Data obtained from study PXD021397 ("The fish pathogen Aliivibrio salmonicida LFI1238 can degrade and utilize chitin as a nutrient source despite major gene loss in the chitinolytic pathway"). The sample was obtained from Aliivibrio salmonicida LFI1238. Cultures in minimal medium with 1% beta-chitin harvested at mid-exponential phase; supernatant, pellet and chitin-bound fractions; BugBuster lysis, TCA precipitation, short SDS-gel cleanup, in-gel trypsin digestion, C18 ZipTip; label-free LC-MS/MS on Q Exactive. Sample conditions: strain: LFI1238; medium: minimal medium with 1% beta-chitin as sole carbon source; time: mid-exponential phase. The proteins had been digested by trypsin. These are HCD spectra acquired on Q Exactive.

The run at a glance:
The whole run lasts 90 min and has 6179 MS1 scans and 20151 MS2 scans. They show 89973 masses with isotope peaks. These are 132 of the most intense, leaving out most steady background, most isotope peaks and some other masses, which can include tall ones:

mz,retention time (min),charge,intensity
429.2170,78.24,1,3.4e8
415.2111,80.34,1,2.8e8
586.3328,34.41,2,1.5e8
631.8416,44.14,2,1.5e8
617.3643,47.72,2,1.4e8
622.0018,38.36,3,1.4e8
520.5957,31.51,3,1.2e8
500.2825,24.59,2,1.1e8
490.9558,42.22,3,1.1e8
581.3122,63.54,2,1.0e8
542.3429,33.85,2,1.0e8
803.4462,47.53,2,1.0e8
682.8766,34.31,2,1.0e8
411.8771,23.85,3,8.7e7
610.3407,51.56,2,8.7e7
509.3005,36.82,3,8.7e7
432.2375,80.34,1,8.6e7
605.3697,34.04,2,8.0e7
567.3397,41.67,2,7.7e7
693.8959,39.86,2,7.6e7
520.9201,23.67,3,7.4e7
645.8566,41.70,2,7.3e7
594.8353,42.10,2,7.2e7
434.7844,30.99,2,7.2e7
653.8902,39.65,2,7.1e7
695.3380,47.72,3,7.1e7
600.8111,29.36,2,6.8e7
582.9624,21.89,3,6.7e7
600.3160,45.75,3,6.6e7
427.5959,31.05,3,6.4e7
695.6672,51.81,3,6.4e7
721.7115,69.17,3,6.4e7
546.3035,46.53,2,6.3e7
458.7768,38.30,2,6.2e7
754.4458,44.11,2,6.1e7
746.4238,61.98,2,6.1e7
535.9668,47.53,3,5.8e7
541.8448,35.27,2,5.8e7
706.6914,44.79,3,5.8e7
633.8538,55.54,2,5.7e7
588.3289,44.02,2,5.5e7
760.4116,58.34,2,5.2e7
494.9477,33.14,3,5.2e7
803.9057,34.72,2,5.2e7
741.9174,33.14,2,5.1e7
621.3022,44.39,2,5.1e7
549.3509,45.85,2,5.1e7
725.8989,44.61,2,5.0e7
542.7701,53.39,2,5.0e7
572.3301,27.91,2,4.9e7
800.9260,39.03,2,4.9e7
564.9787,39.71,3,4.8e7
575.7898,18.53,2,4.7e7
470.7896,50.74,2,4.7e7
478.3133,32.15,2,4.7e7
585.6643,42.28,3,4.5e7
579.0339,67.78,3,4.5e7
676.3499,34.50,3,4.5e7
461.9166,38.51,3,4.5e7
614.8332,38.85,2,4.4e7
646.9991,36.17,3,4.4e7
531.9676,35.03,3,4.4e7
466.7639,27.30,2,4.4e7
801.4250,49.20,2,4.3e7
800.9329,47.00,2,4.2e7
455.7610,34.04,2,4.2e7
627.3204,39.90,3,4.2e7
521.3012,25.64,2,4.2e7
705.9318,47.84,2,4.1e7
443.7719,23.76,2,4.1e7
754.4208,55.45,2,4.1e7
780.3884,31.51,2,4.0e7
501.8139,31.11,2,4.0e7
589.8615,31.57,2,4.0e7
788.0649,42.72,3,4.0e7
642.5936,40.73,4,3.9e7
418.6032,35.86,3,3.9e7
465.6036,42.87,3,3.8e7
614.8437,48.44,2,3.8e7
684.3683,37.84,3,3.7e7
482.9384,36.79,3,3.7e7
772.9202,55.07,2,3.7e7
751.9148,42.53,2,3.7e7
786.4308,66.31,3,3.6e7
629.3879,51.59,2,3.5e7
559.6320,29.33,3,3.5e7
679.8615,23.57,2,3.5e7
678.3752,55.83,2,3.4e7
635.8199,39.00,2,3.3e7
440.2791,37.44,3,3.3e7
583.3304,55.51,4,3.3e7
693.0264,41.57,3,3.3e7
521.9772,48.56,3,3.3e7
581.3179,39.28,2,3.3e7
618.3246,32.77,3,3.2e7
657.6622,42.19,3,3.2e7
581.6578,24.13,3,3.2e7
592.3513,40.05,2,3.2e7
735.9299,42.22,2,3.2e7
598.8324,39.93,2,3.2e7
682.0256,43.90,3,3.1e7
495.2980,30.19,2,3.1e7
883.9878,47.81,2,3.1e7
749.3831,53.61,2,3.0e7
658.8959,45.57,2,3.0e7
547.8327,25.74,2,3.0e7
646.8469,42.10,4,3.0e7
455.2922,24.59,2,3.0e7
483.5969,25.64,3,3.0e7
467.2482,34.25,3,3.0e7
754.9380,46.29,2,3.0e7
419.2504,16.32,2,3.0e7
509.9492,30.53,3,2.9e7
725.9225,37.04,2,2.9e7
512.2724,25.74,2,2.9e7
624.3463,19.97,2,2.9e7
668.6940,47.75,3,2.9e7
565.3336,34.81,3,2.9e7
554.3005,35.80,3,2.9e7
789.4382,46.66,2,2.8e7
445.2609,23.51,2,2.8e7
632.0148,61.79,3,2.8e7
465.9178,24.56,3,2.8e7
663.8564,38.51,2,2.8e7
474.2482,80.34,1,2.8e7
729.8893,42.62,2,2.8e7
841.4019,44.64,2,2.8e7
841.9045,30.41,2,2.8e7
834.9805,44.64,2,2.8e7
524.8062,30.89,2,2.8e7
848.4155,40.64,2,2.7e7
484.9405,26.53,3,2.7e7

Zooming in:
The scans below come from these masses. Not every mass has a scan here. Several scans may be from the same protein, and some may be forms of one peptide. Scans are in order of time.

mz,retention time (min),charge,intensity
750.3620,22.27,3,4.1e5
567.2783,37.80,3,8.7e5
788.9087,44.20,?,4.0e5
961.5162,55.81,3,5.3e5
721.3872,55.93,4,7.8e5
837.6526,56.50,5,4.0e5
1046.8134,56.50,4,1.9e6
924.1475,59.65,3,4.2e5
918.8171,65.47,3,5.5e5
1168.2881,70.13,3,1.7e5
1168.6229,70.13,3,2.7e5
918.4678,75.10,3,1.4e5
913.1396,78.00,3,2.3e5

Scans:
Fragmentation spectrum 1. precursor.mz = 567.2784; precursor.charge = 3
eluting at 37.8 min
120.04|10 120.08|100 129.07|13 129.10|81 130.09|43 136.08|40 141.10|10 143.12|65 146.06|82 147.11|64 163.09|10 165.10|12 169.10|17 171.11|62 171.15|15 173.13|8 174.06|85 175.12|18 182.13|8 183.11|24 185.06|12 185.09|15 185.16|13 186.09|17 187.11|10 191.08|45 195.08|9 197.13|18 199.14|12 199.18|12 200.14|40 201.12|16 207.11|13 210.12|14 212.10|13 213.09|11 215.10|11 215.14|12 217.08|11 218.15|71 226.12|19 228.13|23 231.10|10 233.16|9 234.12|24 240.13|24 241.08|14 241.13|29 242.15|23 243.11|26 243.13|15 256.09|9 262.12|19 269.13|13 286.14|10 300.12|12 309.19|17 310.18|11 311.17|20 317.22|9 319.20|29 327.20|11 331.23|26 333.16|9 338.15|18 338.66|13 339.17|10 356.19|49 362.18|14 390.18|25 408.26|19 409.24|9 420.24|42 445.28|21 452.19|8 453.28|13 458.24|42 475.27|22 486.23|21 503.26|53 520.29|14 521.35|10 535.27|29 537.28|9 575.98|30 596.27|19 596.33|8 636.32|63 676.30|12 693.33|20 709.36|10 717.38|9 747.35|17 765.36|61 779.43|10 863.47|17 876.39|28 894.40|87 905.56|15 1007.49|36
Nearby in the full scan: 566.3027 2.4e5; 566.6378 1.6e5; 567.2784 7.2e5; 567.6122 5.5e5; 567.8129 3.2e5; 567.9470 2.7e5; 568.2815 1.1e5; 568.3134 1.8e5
Proposed peptide: GIFDYLIDEETWAK
Est. probability: 0.60
Protein: Transposase (VSAL_p320_24, B6ET66), if the peptide is right
Matched peaks: 120.08 (Imm-F), 129.10 (y1-18), 130.09 (y1-17), 136.08 (Imm-Y), 143.12 (a2), 147.11 (y1), 171.11 (b2), 200.14 (y2-18), 201.12 (y2-17), 218.15 (y2), 596.27 (b5), 709.36 (b6), 765.36 (y12^2+)

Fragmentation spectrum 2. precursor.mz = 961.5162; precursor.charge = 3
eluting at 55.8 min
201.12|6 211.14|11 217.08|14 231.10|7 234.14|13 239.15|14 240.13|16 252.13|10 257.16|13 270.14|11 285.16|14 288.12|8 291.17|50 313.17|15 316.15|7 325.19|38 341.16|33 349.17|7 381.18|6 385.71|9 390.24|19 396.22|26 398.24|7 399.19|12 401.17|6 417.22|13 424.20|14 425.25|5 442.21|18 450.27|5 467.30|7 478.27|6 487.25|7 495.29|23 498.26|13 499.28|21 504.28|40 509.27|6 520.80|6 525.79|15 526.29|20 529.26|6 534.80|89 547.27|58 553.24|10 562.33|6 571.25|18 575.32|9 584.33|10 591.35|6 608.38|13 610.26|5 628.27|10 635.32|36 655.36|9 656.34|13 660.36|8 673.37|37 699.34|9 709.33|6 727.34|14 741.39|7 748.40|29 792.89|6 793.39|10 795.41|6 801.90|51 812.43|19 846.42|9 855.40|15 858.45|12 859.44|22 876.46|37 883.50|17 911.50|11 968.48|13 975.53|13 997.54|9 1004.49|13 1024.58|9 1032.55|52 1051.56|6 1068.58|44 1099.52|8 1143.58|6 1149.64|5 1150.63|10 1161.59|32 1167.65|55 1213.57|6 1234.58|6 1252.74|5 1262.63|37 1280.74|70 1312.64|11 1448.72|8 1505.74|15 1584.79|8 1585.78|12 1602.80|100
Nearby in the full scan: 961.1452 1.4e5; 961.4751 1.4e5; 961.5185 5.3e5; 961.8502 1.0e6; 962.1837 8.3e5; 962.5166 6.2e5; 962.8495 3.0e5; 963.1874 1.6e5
Proposed peptide: KQPATFPLNAVIPGWTEGVQLMNVGSK
Est. probability: 0.99
Protein: Peptidyl-prolyl cis-trans isomerase (fkpA, B6EPR0)
Matched peaks: 211.14 (int(PL)), 231.10 (int(TE)), 234.14 (y2), 239.15 (b2-18), 240.13 (b2-17), 252.13 (int(PAT-18)), 257.16 (b2), 270.14 (int(PAT)), 285.16 (int(NAV)), 288.12 (int(TEG)), 291.17 (y3), 325.19 (int(PLN)), 341.16 (int(PGW)), 385.71 (b7^2+), 390.24 (y4), 396.22 (int(PLNA)), 398.24 (int(LNAV)), 417.22 (int(PATF)), 425.25 (b4), 442.21 (int(PGWT)), 487.25 (y5-17), 495.29 (int(PLNAV)), 499.28 (b9^2+), 504.28 (y5), 509.27 (b5-17), 525.79 (b10-18^2+), 526.29 (b5), 534.80 (b10^2+), 571.25 (int(PGWTE)), 575.32 (b11-18^2+), 584.33 (b11^2+), 608.38 (int(PLNAVI)), 628.27 (int(PGWTEG)), 635.32 (y6), 655.36 (b6-18), 656.34 (b6-17), 673.37 (b6), 748.40 (y7), 792.89 (y15-18^2+), 793.39 (y15-17^2+), 801.90 (y15^2+), 858.45 (y16^2+), 859.44 (y8-17), 876.46 (y8), 883.50 (b8), 975.53 (y9), 997.54 (b9), 1032.55 (y10), 1051.56 (b10-17), 1068.58 (b10), 1143.58 (y11-18), 1149.64 (b11-18), 1150.63 (b11-17), 1161.59 (y11), 1167.65 (b11), 1252.74 (a12), 1262.63 (y12), 1280.74 (b12), 1448.72 (y13), 1505.74 (y14), 1584.79 (y15-18), 1585.78 (y15-17), 1602.80 (y15)
Probable second peptide in the scan: SEVTVLESGLQYEVLTEGTGEIPTSDK/3 at m/z 961.14, with 217.08 (b2), 316.15 (b3), 349.17 (y3), 547.27 (y5), 660.36 (y6), 846.42 (y8), 1004.49 (y10), 1234.58 (y12)

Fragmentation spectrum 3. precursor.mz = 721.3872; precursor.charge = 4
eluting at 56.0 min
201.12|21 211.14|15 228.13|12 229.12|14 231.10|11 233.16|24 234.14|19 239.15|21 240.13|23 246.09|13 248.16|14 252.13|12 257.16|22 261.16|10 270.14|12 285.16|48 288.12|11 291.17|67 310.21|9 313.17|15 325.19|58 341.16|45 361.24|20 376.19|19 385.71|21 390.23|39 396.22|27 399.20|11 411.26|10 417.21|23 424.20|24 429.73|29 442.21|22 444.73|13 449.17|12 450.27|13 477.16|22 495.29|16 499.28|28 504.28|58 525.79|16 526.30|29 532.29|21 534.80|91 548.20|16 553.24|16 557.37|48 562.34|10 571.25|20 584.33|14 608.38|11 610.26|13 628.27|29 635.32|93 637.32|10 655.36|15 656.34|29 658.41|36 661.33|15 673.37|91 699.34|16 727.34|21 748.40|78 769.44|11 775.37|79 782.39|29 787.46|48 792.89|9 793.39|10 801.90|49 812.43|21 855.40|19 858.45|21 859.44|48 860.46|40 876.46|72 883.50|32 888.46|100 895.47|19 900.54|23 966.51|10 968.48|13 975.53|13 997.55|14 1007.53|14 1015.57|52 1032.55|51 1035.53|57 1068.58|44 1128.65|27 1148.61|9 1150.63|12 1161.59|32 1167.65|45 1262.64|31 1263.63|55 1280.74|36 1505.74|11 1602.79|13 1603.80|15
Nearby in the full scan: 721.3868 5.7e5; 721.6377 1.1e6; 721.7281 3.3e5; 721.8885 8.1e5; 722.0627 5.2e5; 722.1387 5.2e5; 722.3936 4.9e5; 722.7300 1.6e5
The same neutral mass as scan 2, at another charge and at about the same time. Recurring here: that scan's y9, y10, y11, y12, y14, y15, y15^2+ and y16^2+.
Proposed peptide: KQPATFPLNAVIPGWTEGVQLMNVGSK
Est. probability: 0.99
Protein: Peptidyl-prolyl cis-trans isomerase (fkpA, B6EPR0)
Matched peaks: 211.14 (int(PL)), 228.13 (int(LN)), 231.10 (int(TE)), 234.14 (y2), 239.15 (b2-18), 240.13 (b2-17), 246.09 (int(MN)), 252.13 (int(PAT-18)), 257.16 (b2), 270.14 (int(PAT)), 285.16 (int(NAV)), 288.12 (int(TEG)), 291.17 (y3), 310.21 (int(VIP)), 325.19 (int(PLN)), 341.16 (int(PGW)), 385.71 (b7^2+), 390.23 (y4), 396.22 (int(PLNA)), 417.21 (int(PATF)), 429.73 (y8-18^2+), 442.21 (int(PGWT)), 495.29 (int(PLNAV)), 499.28 (b9^2+), 504.28 (y5), 525.79 (b10-18^2+), 526.30 (b5), 534.80 (b10^2+), 571.25 (int(PGWTE)), 584.33 (b11^2+), 608.38 (int(PLNAVI)), 628.27 (int(PGWTEG)), 635.32 (y6), 655.36 (b6-18), 656.34 (b6-17), 673.37 (b6), 748.40 (y7), 792.89 (y15-18^2+), 793.39 (y15-17^2+), 801.90 (y15^2+), 858.45 (y16^2+), 859.44 (y8-17), 876.46 (y8), 883.50 (b8), 975.53 (y9), 997.55 (b9), 1032.55 (y10), 1068.58 (b10), 1150.63 (b11-17), 1161.59 (y11), 1167.65 (b11), 1262.64 (y12), 1280.74 (b12), 1505.74 (y14), 1602.79 (y15), 1603.80 (y15 isotope)
Probable second peptide in the scan: RFLDENLFLDIETPVLTK/3 at m/z 721.73, with 248.16 (y2), 361.24 (y3), 532.29 (b4), 557.37 (y5), 658.41 (y6), 661.33 (b5), 775.37 (b6), 787.46 (y7), 888.46 (b7), 900.54 (y8), 1015.57 (y9), 1035.53 (b8), 1128.65 (y10), 1148.61 (b9), 1263.63 (b10)

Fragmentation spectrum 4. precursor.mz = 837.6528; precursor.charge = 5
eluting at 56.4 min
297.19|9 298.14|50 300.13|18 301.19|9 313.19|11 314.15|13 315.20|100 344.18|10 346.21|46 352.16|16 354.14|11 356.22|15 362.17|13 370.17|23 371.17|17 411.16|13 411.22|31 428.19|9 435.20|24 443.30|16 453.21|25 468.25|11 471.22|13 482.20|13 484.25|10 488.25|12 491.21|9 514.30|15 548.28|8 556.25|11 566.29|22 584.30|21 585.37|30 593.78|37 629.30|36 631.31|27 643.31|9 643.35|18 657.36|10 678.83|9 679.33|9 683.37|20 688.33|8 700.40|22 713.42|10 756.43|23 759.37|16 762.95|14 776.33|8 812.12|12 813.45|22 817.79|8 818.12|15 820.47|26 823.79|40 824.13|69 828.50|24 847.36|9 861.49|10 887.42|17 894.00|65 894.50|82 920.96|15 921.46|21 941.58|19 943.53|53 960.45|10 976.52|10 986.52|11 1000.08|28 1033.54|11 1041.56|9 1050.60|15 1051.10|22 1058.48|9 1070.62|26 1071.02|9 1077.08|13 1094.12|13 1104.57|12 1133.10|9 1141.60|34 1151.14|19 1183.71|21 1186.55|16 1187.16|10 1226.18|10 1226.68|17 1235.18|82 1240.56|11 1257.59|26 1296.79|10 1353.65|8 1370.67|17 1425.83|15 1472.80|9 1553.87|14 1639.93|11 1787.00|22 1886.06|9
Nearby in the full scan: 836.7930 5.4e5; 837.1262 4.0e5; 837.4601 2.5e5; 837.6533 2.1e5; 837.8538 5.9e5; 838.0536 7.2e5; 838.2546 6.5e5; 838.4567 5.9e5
Proposed peptide: FVVPAELGYGAQGNQAIPANSTLVFDVELLEIKDAAKPAK
Est. probability: 0.99
Protein: Peptidyl-prolyl cis-trans isomerase (fkpA, B6EPR0)
Matched peaks: 297.19 (y3-18), 298.14 (int(PAE)), 300.13 (int(QGN)), 313.19 (int(QAI)), 314.15 (int(NQA)), 315.20 (y3), 346.21 (b3), 356.22 (int(ELL)), 362.17 (int(VFD)), 370.17 (int(PANS)), 371.17 (int(AQGN)), 411.22 (int(PAEL)), 428.19 (int(QGNQ)), 443.30 (y4), 468.25 (int(PAELG)), 471.22 (int(PANST)), 491.21 (int(FDVE)), 514.30 (b5), 584.30 (int(PANSTL)), 585.37 (y6), 631.31 (int(PAELGY)), 643.35 (b6), 683.37 (y7-17), 700.40 (y7), 713.42 (y13^2+), 756.43 (b7), 762.95 (y14^2+), 813.45 (b8), 820.47 (y15^2+), 823.79 (y23^3+), 824.13 (y23^3+ isotope), 828.50 (y8), 861.49 (y24^3+), 894.00 (y16^2+), 894.50 (y16^2+ isotope), 941.58 (y9), 943.53 (y17^2+), 976.52 (b9), 1000.08 (y18^2+), 1033.54 (b10), 1050.60 (y19^2+), 1051.10 (y19^2+ isotope), 1070.62 (y10), 1094.12 (y20^2+), 1104.57 (b11), 1151.14 (y21^2+), 1183.71 (y11), 1226.18 (y23-18^2+), 1226.68 (y23-17^2+), 1235.18 (y23^2+), 1296.79 (y12), 1425.83 (y13), 1639.93 (y15), 1787.00 (y16), 1886.06 (y17)

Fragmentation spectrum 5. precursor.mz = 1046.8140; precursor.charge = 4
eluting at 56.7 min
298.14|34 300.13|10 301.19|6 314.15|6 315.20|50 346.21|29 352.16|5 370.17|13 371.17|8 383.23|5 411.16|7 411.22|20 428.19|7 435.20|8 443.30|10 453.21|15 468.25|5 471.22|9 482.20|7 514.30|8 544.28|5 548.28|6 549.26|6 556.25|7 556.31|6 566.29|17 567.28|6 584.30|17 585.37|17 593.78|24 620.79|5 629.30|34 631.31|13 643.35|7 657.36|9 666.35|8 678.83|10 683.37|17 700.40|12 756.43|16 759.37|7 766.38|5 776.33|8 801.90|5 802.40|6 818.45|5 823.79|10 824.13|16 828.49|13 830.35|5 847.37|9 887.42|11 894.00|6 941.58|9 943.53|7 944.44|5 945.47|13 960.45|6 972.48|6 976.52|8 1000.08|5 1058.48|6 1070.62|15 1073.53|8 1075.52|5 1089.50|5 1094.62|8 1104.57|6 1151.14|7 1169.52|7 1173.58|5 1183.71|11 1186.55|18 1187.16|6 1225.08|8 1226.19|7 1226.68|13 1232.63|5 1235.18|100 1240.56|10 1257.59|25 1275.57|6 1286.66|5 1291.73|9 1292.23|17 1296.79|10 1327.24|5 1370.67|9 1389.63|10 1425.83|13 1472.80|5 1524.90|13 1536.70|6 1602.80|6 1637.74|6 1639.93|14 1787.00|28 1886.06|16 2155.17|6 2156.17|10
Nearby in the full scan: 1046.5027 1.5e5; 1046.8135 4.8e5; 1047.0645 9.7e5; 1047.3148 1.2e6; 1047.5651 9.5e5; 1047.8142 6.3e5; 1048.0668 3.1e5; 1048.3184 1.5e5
The same neutral mass as scan 4, at another charge and at about the same time. The peaks in common include scan 4's y16, y16^2+, y17, y17^2+, y18^2+, y21^2+, y23^2+ and y23^3+.
Proposed peptide: FVVPAELGYGAQGNQAIPANSTLVFDVELLEIKDAAKPAK
Est. probability: 0.99
Protein: Peptidyl-prolyl cis-trans isomerase (fkpA, B6EPR0)
Matched peaks: 298.14 (int(PAE)), 300.13 (int(QGN)), 314.15 (int(NQA)), 315.20 (y3), 346.21 (b3), 370.17 (int(PANS)), 371.17 (int(AQGN)), 411.22 (int(PAEL)), 428.19 (int(QGNQ)), 443.30 (y4), 468.25 (int(PAELG)), 471.22 (int(PANST)), 514.30 (b5), 584.30 (int(PANSTL)), 585.37 (y6), 631.31 (int(PAELGY)), 643.35 (b6), 683.37 (y7-17), 700.40 (y7), 756.43 (b7), 823.79 (y23^3+), 824.13 (y23^3+ isotope), 828.49 (y8), 894.00 (y16^2+), 941.58 (y9), 943.53 (y17^2+), 976.52 (b9), 1000.08 (y18^2+), 1070.62 (y10), 1104.57 (b11), 1151.14 (y21^2+), 1183.71 (y11), 1226.68 (y23-17^2+), 1232.63 (b12), 1235.18 (y23^2+), 1291.73 (y24^2+), 1292.23 (y24^2+ isotope), 1296.79 (y12), 1327.24 (y25^2+), 1425.83 (y13), 1524.90 (y14), 1602.80 (b16), 1639.93 (y15), 1787.00 (y16), 1886.06 (y17)

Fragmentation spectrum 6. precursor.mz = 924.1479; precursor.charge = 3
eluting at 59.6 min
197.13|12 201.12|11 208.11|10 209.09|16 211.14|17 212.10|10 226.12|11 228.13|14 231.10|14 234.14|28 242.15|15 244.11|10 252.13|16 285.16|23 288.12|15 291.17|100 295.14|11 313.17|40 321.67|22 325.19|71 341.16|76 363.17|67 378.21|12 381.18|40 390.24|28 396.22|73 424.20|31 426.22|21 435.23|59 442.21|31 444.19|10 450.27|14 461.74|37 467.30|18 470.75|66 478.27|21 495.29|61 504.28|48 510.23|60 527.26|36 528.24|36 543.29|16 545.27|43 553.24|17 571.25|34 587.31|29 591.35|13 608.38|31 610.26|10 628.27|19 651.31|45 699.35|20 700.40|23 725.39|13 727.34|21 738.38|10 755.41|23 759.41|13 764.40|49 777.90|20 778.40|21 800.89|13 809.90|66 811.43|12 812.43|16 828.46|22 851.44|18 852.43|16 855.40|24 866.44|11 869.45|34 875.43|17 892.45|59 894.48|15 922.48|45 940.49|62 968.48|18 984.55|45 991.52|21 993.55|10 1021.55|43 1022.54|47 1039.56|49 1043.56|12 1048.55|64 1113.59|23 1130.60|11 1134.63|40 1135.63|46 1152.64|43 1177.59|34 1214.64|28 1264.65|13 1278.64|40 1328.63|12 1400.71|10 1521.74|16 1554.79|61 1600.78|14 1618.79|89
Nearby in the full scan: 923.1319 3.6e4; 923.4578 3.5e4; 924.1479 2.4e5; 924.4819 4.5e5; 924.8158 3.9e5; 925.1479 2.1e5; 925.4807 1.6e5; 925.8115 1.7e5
Compared with scan 3, the neutral mass is about 112.10 Da lighter. The peaks in common include that scan's y2, y3, y4 and y5.
Proposed peptide: QPATFPLNAVIPGWTEGVQLM[Oxidation]NVGSK
Est. probability: 0.99
Protein: Peptidyl-prolyl cis-trans isomerase (fkpA, B6EPR0)
Matched peaks: 208.11 (b2-18), 209.09 (b2-17), 211.14 (int(PL)), 226.12 (b2), 228.13 (int(LN)), 231.10 (int(TE)), 234.14 (y2), 242.15 (int(QL)), 244.11 (int(GW)), 285.16 (int(NAV)), 288.12 (int(TEG)), 291.17 (y3), 325.19 (int(PLN)), 341.16 (int(PGW)), 381.18 (b4-17), 390.24 (y4), 396.22 (int(PLNA)), 442.21 (int(PGWT)), 495.29 (int(PLNAV)), 504.28 (y5), 527.26 (b5-18), 528.24 (b5-17), 545.27 (b5), 571.25 (int(PGWTE)), 587.31 (y6-64), 608.38 (int(PLNAVI)), 628.27 (int(PGWTEG)), 651.31 (y6), 700.40 (y7-64), 738.38 (b7-17), 755.41 (b7), 764.40 (y7), 777.90 (y15-64^2+), 778.40 (y15-64^2+ isotope), 800.89 (y15-18^2+), 809.90 (y15^2+), 828.46 (y8-64), 851.44 (b8-18), 852.43 (b8-17), 866.44 (y16^2+), 869.45 (b8), 875.43 (y8-17), 892.45 (y8), 922.48 (b9-18), 940.49 (b9), 984.55 (y10-64), 991.52 (y9), 1021.55 (b10-18), 1022.54 (b10-18 isotope), 1039.56 (b10), 1048.55 (y10), 1113.59 (y21^2+), 1134.63 (b11-18), 1135.63 (b11-18 isotope), 1152.64 (b11), 1177.59 (y11), 1214.64 (y12-64), 1264.65 (y24-17^2+), 1278.64 (y12), 1400.71 (y13-64), 1521.74 (y14), 1554.79 (y15-64), 1600.78 (y15-18), 1618.79 (y15)

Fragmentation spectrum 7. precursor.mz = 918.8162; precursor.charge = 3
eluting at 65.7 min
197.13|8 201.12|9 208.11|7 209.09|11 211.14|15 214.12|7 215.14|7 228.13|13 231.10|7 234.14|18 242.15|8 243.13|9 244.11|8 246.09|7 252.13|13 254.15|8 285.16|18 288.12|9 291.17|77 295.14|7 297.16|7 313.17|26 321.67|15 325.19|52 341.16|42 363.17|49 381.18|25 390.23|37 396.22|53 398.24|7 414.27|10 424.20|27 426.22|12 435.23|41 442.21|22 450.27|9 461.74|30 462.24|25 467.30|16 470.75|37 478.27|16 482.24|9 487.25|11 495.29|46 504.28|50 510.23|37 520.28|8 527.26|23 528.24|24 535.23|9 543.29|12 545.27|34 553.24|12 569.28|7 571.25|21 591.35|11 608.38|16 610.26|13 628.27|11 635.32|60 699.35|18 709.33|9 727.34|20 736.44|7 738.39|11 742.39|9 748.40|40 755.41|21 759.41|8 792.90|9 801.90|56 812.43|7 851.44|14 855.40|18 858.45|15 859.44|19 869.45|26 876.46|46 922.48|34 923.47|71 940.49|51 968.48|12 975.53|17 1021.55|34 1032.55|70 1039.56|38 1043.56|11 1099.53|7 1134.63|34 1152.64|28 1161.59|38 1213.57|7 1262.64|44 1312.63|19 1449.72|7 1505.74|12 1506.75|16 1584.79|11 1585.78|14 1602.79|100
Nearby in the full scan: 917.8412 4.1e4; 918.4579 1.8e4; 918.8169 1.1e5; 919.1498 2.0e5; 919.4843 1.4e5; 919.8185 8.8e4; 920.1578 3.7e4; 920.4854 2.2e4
Relative to scan 6, this peptide measures about 16.00 Da lighter. The peaks in common include that scan's b8, b9, b10, b11, y2, y3, y4 and y5. Shifted by that mass: that scan's y6 to 635.32, y7 to 748.40, y8 to 876.46, y9 to 975.53, y10 to 1032.55.
Proposed peptide: QPATFPLNAVIPGWTEGVQLMNVGSK
Est. probability: 0.99
Protein: Peptidyl-prolyl cis-trans isomerase (fkpA, B6EPR0)
Matched peaks: 208.11 (b2-18), 209.09 (b2-17), 211.14 (int(PL)), 214.12 (int(NV)), 228.13 (int(LN)), 231.10 (int(TE)), 234.14 (y2), 242.15 (int(QL)), 244.11 (int(GW)), 246.09 (int(MN)), 285.16 (int(NAV)), 288.12 (int(TEG)), 291.17 (y3), 297.16 (b3), 325.19 (int(PLN)), 341.16 (int(PGW)), 381.18 (b4-17), 390.23 (y4), 396.22 (int(PLNA)), 398.24 (int(LNAV)), 442.21 (int(PGWT)), 487.25 (y5-17), 495.29 (int(PLNAV)), 504.28 (y5), 527.26 (b5-18), 528.24 (b5-17), 545.27 (b5), 571.25 (int(PGWTE)), 608.38 (int(PLNAVI)), 628.27 (int(PGWTEG)), 635.32 (y6), 748.40 (y7), 755.41 (b7), 792.90 (y15-18^2+), 801.90 (y15^2+), 851.44 (b8-18), 858.45 (y16^2+), 859.44 (y8-17), 869.45 (b8), 876.46 (y8), 922.48 (b9-18), 923.47 (b9-17), 940.49 (b9), 975.53 (y9), 1021.55 (b10-18), 1032.55 (y10), 1039.56 (b10), 1134.63 (b11-18), 1152.64 (b11), 1161.59 (y11), 1262.64 (y12), 1505.74 (y14), 1506.75 (y14 isotope), 1584.79 (y15-18), 1585.78 (y15-17), 1602.79 (y15)

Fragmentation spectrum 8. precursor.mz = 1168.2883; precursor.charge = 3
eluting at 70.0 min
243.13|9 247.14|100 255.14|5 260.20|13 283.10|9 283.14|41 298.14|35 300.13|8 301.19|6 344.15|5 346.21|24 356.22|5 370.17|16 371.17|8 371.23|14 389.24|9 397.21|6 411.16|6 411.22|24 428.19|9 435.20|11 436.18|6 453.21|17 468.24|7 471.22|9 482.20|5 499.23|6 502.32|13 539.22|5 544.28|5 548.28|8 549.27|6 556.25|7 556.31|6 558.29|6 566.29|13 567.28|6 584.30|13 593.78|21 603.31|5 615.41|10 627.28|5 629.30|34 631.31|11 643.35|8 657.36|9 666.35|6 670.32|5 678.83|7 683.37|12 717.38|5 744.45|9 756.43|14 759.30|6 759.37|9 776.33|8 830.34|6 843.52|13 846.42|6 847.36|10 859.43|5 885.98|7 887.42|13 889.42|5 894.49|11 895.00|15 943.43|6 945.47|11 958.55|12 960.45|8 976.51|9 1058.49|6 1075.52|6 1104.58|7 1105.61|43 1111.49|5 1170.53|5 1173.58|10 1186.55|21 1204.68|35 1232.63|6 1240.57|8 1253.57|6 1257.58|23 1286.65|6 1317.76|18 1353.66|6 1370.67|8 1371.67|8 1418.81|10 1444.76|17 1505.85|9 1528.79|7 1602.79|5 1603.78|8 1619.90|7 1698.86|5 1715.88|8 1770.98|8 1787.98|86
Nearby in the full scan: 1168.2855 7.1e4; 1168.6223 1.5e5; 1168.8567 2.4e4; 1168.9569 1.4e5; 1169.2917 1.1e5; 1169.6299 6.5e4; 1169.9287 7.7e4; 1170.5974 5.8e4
Compared with scan 5, this peptide measures about 681.38 Da lighter. The peaks in common include scan 5's b3, b7, b9, b11, b12 and b16. Shifted by that mass: scan 5's y9 to 260.20 (y2 here), y10 to 389.24 (y3 here), y11 to 502.32 (y4 here), y12 to 615.41 (y5 here), y13 to 744.45 (y6 here).
Proposed peptide: FVVPAELGYGAQGNQAIPANSTLVFDVELLEIK
Est. probability: 0.99
Protein: Peptidyl-prolyl cis-trans isomerase (fkpA, B6EPR0)
Matched peaks: 243.13 (int(EL)), 247.14 (b2), 260.20 (y2), 283.14 (int(PAN)), 298.14 (int(PAE)), 300.13 (int(QGN)), 344.15 (int(DVE)), 346.21 (b3), 356.22 (int(ELL)), 370.17 (int(PANS)), 371.17 (int(AQGN)), 371.23 (y3-18), 389.24 (y3), 397.21 (int(VPAE)), 411.22 (int(PAEL)), 428.19 (int(QGNQ)), 468.24 (int(PAELG)), 471.22 (int(PANST)), 502.32 (y4), 584.30 (int(PANSTL)), 615.41 (y5), 631.31 (int(PAELGY)), 744.45 (y6), 756.43 (b7), 843.52 (y7), 885.98 (y16-17^2+), 894.49 (y16^2+), 895.00 (y16^2+ isotope), 958.55 (y8), 976.51 (b9), 1104.58 (b11), 1105.61 (y9), 1204.68 (y10), 1232.63 (b12), 1317.76 (y11), 1418.81 (y12), 1505.85 (y13), 1602.79 (b16), 1603.78 (b16 isotope), 1619.90 (y14), 1698.86 (b17-17), 1715.88 (b17), 1787.98 (y16)

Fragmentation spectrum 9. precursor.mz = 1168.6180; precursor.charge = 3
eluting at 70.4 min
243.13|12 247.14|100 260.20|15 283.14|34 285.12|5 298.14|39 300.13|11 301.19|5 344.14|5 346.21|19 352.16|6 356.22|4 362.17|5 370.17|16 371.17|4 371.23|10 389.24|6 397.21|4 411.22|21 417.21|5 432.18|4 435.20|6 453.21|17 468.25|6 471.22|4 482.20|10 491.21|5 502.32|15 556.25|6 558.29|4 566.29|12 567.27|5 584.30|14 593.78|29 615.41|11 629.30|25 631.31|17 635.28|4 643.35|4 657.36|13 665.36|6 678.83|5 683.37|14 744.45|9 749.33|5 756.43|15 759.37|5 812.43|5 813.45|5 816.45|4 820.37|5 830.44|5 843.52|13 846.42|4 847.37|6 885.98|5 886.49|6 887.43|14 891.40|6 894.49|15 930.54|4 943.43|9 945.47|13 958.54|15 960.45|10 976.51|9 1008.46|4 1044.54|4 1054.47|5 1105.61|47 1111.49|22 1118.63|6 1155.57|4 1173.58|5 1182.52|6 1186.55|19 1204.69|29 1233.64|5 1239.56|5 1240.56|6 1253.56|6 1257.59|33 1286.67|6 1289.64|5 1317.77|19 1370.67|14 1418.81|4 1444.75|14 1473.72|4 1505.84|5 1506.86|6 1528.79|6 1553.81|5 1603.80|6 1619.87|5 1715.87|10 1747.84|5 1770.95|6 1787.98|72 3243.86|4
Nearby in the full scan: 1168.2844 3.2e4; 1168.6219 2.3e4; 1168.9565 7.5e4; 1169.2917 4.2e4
Proposed peptide: FVVPAELGYGAQGNQAIPANSTLVFDVELLEIK picked at isotope +1
Est. probability: 0.45
Alternatives: FVVPAELGYGAQGN[Deamidated]QAIPANSTLVFDVELLEIK [0.35]; FVVPAELGYGAQGNQ[Deamidated]AIPANSTLVFDVELLEIK [0.10]
The 1 Da shift has two readings: isotope or deamidation.
Protein: Peptidyl-prolyl cis-trans isomerase (fkpA, B6EPR0)
Matched peaks (top candidate): 243.13 (int(EL)), 247.14 (b2), 260.20 (y2), 283.14 (int(PAN)), 298.14 (int(PAE)), 300.13 (int(QGN)), 344.14 (int(DVE)), 346.21 (b3), 356.22 (int(ELL)), 362.17 (int(VFD)), 370.17 (int(PANS)), 371.17 (int(AQGN)), 371.23 (y3-18), 389.24 (y3), 397.21 (int(VPAE)), 411.22 (int(PAEL)), 468.25 (int(PAELG)), 471.22 (int(PANST)), 491.21 (int(FDVE)), 502.32 (y4), 584.30 (int(PANSTL)), 615.41 (y5), 631.31 (int(PAELGY)), 643.35 (b6), 744.45 (y6), 756.43 (b7), 813.45 (b8), 843.52 (y7), 885.98 (y16-17^2+), 894.49 (y16^2+), 958.54 (y8), 976.51 (b9), 1105.61 (y9), 1204.69 (y10), 1289.64 (b13), 1317.77 (y11), 1418.81 (y12), 1505.84 (y13), 1619.87 (y14), 1715.87 (b17), 1770.95 (y16-17), 1787.98 (y16)

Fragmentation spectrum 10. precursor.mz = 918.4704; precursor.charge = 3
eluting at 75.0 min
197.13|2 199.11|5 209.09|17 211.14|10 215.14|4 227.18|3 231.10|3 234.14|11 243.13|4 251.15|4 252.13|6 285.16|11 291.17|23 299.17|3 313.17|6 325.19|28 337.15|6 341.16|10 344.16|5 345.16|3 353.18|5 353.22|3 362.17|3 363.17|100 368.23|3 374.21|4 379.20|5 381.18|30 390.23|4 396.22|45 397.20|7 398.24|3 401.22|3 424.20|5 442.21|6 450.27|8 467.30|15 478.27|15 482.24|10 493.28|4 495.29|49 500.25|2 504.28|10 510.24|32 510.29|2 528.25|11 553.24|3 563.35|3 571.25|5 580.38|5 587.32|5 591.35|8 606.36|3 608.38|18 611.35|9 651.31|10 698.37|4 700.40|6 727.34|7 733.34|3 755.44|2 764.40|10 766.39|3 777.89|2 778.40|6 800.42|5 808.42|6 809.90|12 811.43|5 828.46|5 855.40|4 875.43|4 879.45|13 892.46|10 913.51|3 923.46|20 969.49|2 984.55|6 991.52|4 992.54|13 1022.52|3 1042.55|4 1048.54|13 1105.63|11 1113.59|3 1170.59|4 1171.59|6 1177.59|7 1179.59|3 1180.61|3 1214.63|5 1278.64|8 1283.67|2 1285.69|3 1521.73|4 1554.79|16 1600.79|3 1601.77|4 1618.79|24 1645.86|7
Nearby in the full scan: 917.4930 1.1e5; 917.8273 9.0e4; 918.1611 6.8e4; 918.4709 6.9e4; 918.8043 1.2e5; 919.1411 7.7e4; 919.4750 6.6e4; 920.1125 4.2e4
Against scan 6, the neutral mass is about 17.03 Da lighter. The peaks in common include scan 6's y9, y10, y11, y12, y14, y15, y15^2+ and y21^2+. Moved by the same mass: that scan's b2 to 209.09, b5 to 528.25, b9 to 923.46, b10 to 1022.52.
Proposed peptide: [Gln->pyro-Glu]-QPATFPLNAVIPGWTEGVQLM[Oxidation]NVGSK
Est. probability: 0.99
Protein: Peptidyl-prolyl cis-trans isomerase (fkpA, B6EPR0)
Matched peaks: 209.09 (b2), 211.14 (int(PL)), 231.10 (int(TE)), 234.14 (y2), 252.13 (a3), 285.16 (int(NAV)), 291.17 (y3), 299.17 (int(LNA)), 325.19 (int(PLN)), 341.16 (int(PGW)), 345.16 (int(GWT)), 353.18 (a4), 363.17 (b4-18), 381.18 (b4), 390.23 (y4), 396.22 (int(PLNA)), 398.24 (int(LNAV)), 442.21 (int(PGWT)), 495.29 (int(PLNAV)), 500.25 (a5), 504.28 (y5), 510.24 (b5-18), 528.25 (b5), 571.25 (int(PGWTE)), 587.32 (y6-64), 608.38 (int(PLNAVI)), 651.31 (y6), 700.40 (y7-64), 764.40 (y7), 777.89 (y15-64^2+), 809.90 (y15^2+), 828.46 (y8-64), 875.43 (y8-17), 892.46 (y8), 923.46 (b9), 984.55 (y10-64), 991.52 (y9), 1022.52 (b10), 1048.54 (y10), 1113.59 (y21^2+), 1177.59 (y11), 1214.63 (y12-64), 1278.64 (y12), 1521.73 (y14), 1554.79 (y15-64), 1600.79 (y15-18), 1601.77 (y15-17), 1618.79 (y15)
Probable second peptide in the scan: HLLEISDALLPTYLEEITSTLYSK/3 at m/z 917.16, with 251.15 (b2), 493.28 (b4), 510.29 (y4), 606.36 (b5), 698.37 (y6), 808.42 (b7), 879.45 (b8), 992.54 (b9), 1105.63 (b10), 1170.59 (y10), 1283.67 (y11)

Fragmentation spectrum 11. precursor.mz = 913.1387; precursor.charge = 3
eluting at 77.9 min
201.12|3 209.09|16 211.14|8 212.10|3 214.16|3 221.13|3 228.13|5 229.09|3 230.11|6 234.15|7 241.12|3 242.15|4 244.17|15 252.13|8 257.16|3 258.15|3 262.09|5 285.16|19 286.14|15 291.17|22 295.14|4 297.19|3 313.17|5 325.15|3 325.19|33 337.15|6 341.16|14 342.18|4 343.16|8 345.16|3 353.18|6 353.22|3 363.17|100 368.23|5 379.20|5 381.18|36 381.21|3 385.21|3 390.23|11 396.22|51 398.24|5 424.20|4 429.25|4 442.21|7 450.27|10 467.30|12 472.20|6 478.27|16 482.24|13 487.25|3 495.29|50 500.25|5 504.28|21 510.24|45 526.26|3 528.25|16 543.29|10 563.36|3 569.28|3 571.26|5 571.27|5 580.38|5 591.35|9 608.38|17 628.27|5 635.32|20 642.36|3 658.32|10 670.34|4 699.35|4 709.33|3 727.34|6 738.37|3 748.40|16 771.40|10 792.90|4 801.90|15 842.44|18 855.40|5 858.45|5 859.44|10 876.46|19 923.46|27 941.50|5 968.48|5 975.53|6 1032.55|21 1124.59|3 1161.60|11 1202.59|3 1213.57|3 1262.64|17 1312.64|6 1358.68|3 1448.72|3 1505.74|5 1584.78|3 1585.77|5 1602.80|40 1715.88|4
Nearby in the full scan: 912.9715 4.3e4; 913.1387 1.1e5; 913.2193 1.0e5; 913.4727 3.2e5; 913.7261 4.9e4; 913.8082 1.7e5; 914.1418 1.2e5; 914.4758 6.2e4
Relative to scan 10, this peptide measures about 16.00 Da lighter. The peaks in common include that scan's b2, b4, b5, b9, y2, y3, y4 and y5. Shifted by that mass: scan 10's y6 to 635.32, y7 to 748.40, y8 to 876.46, y9 to 975.53, y10 to 1032.55.
Proposed peptide: [Gln->pyro-Glu]-QPATFPLNAVIPGWTEGVQLMNVGSK
Est. probability: 0.99
Protein: Peptidyl-prolyl cis-trans isomerase (fkpA, B6EPR0)
Matched peaks: 209.09 (b2), 211.14 (int(PL)), 214.16 (int(QL-28)), 228.13 (int(LN)), 234.15 (y2), 242.15 (int(QL)), 252.13 (a3), 285.16 (int(NAV)), 286.14 (int(EGV)), 291.17 (y3), 325.19 (int(PLN)), 341.16 (int(PGW)), 345.16 (int(GWT)), 353.18 (a4), 363.17 (b4-18), 381.18 (b4), 390.23 (y4), 396.22 (int(PLNA)), 398.24 (int(LNAV)), 442.21 (int(PGWT)), 487.25 (y5-17), 495.29 (int(PLNAV)), 500.25 (a5), 504.28 (y5), 510.24 (b5-18), 528.25 (b5), 571.26 (int(PGWTE)), 608.38 (int(PLNAVI)), 628.27 (int(PGWTEG)), 635.32 (y6), 748.40 (y7), 792.90 (y15-18^2+), 801.90 (y15^2+), 858.45 (y16^2+), 859.44 (y8-17), 876.46 (y8), 923.46 (b9), 975.53 (y9), 1032.55 (y10), 1161.60 (y11), 1262.64 (y12), 1448.72 (y13), 1505.74 (y14), 1584.78 (y15-18), 1585.77 (y15-17), 1602.80 (y15), 1715.88 (y16)

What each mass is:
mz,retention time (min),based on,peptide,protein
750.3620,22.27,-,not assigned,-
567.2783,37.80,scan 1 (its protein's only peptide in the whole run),GIFDYLIDEETWAK (uncertain),"Transposase (B6ET66), if the peptide is right (rests on one peptide)"
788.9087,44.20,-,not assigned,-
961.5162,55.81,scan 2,KQPATFPLNAVIPGWTEGVQLMNVGSK,fkpA
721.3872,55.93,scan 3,KQPATFPLNAVIPGWTEGVQLMNVGSK,fkpA
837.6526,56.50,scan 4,FVVPAELGYGAQGNQAIPANSTLVFDVELLEIKDAAKPAK,fkpA
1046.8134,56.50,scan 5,FVVPAELGYGAQGNQAIPANSTLVFDVELLEIKDAAKPAK,fkpA
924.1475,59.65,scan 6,QPATFPLNAVIPGWTEGVQLM[Oxidation]NVGSK,fkpA
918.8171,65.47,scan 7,QPATFPLNAVIPGWTEGVQLMNVGSK,fkpA
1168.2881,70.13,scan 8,FVVPAELGYGAQGNQAIPANSTLVFDVELLEIK,fkpA
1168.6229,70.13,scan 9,FVVPAELGYGAQGNQAIPANSTLVFDVELLEIK picked at isotope +1 (uncertain),fkpA
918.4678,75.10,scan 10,[Gln->pyro-Glu]-QPATFPLNAVIPGWTEGVQLM[Oxidation]NVGSK,fkpA
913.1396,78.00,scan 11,[Gln->pyro-Glu]-QPATFPLNAVIPGWTEGVQLMNVGSK,fkpA

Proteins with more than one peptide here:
- Scans 2, 3, 4, 5, 6, 7, 8, 9, 10 and 11: 4 peptides of Peptidyl-prolyl cis-trans isomerase (fkpA, B6EPR0). These scans cover residues 196-222 and 225-264 of its 264 residues.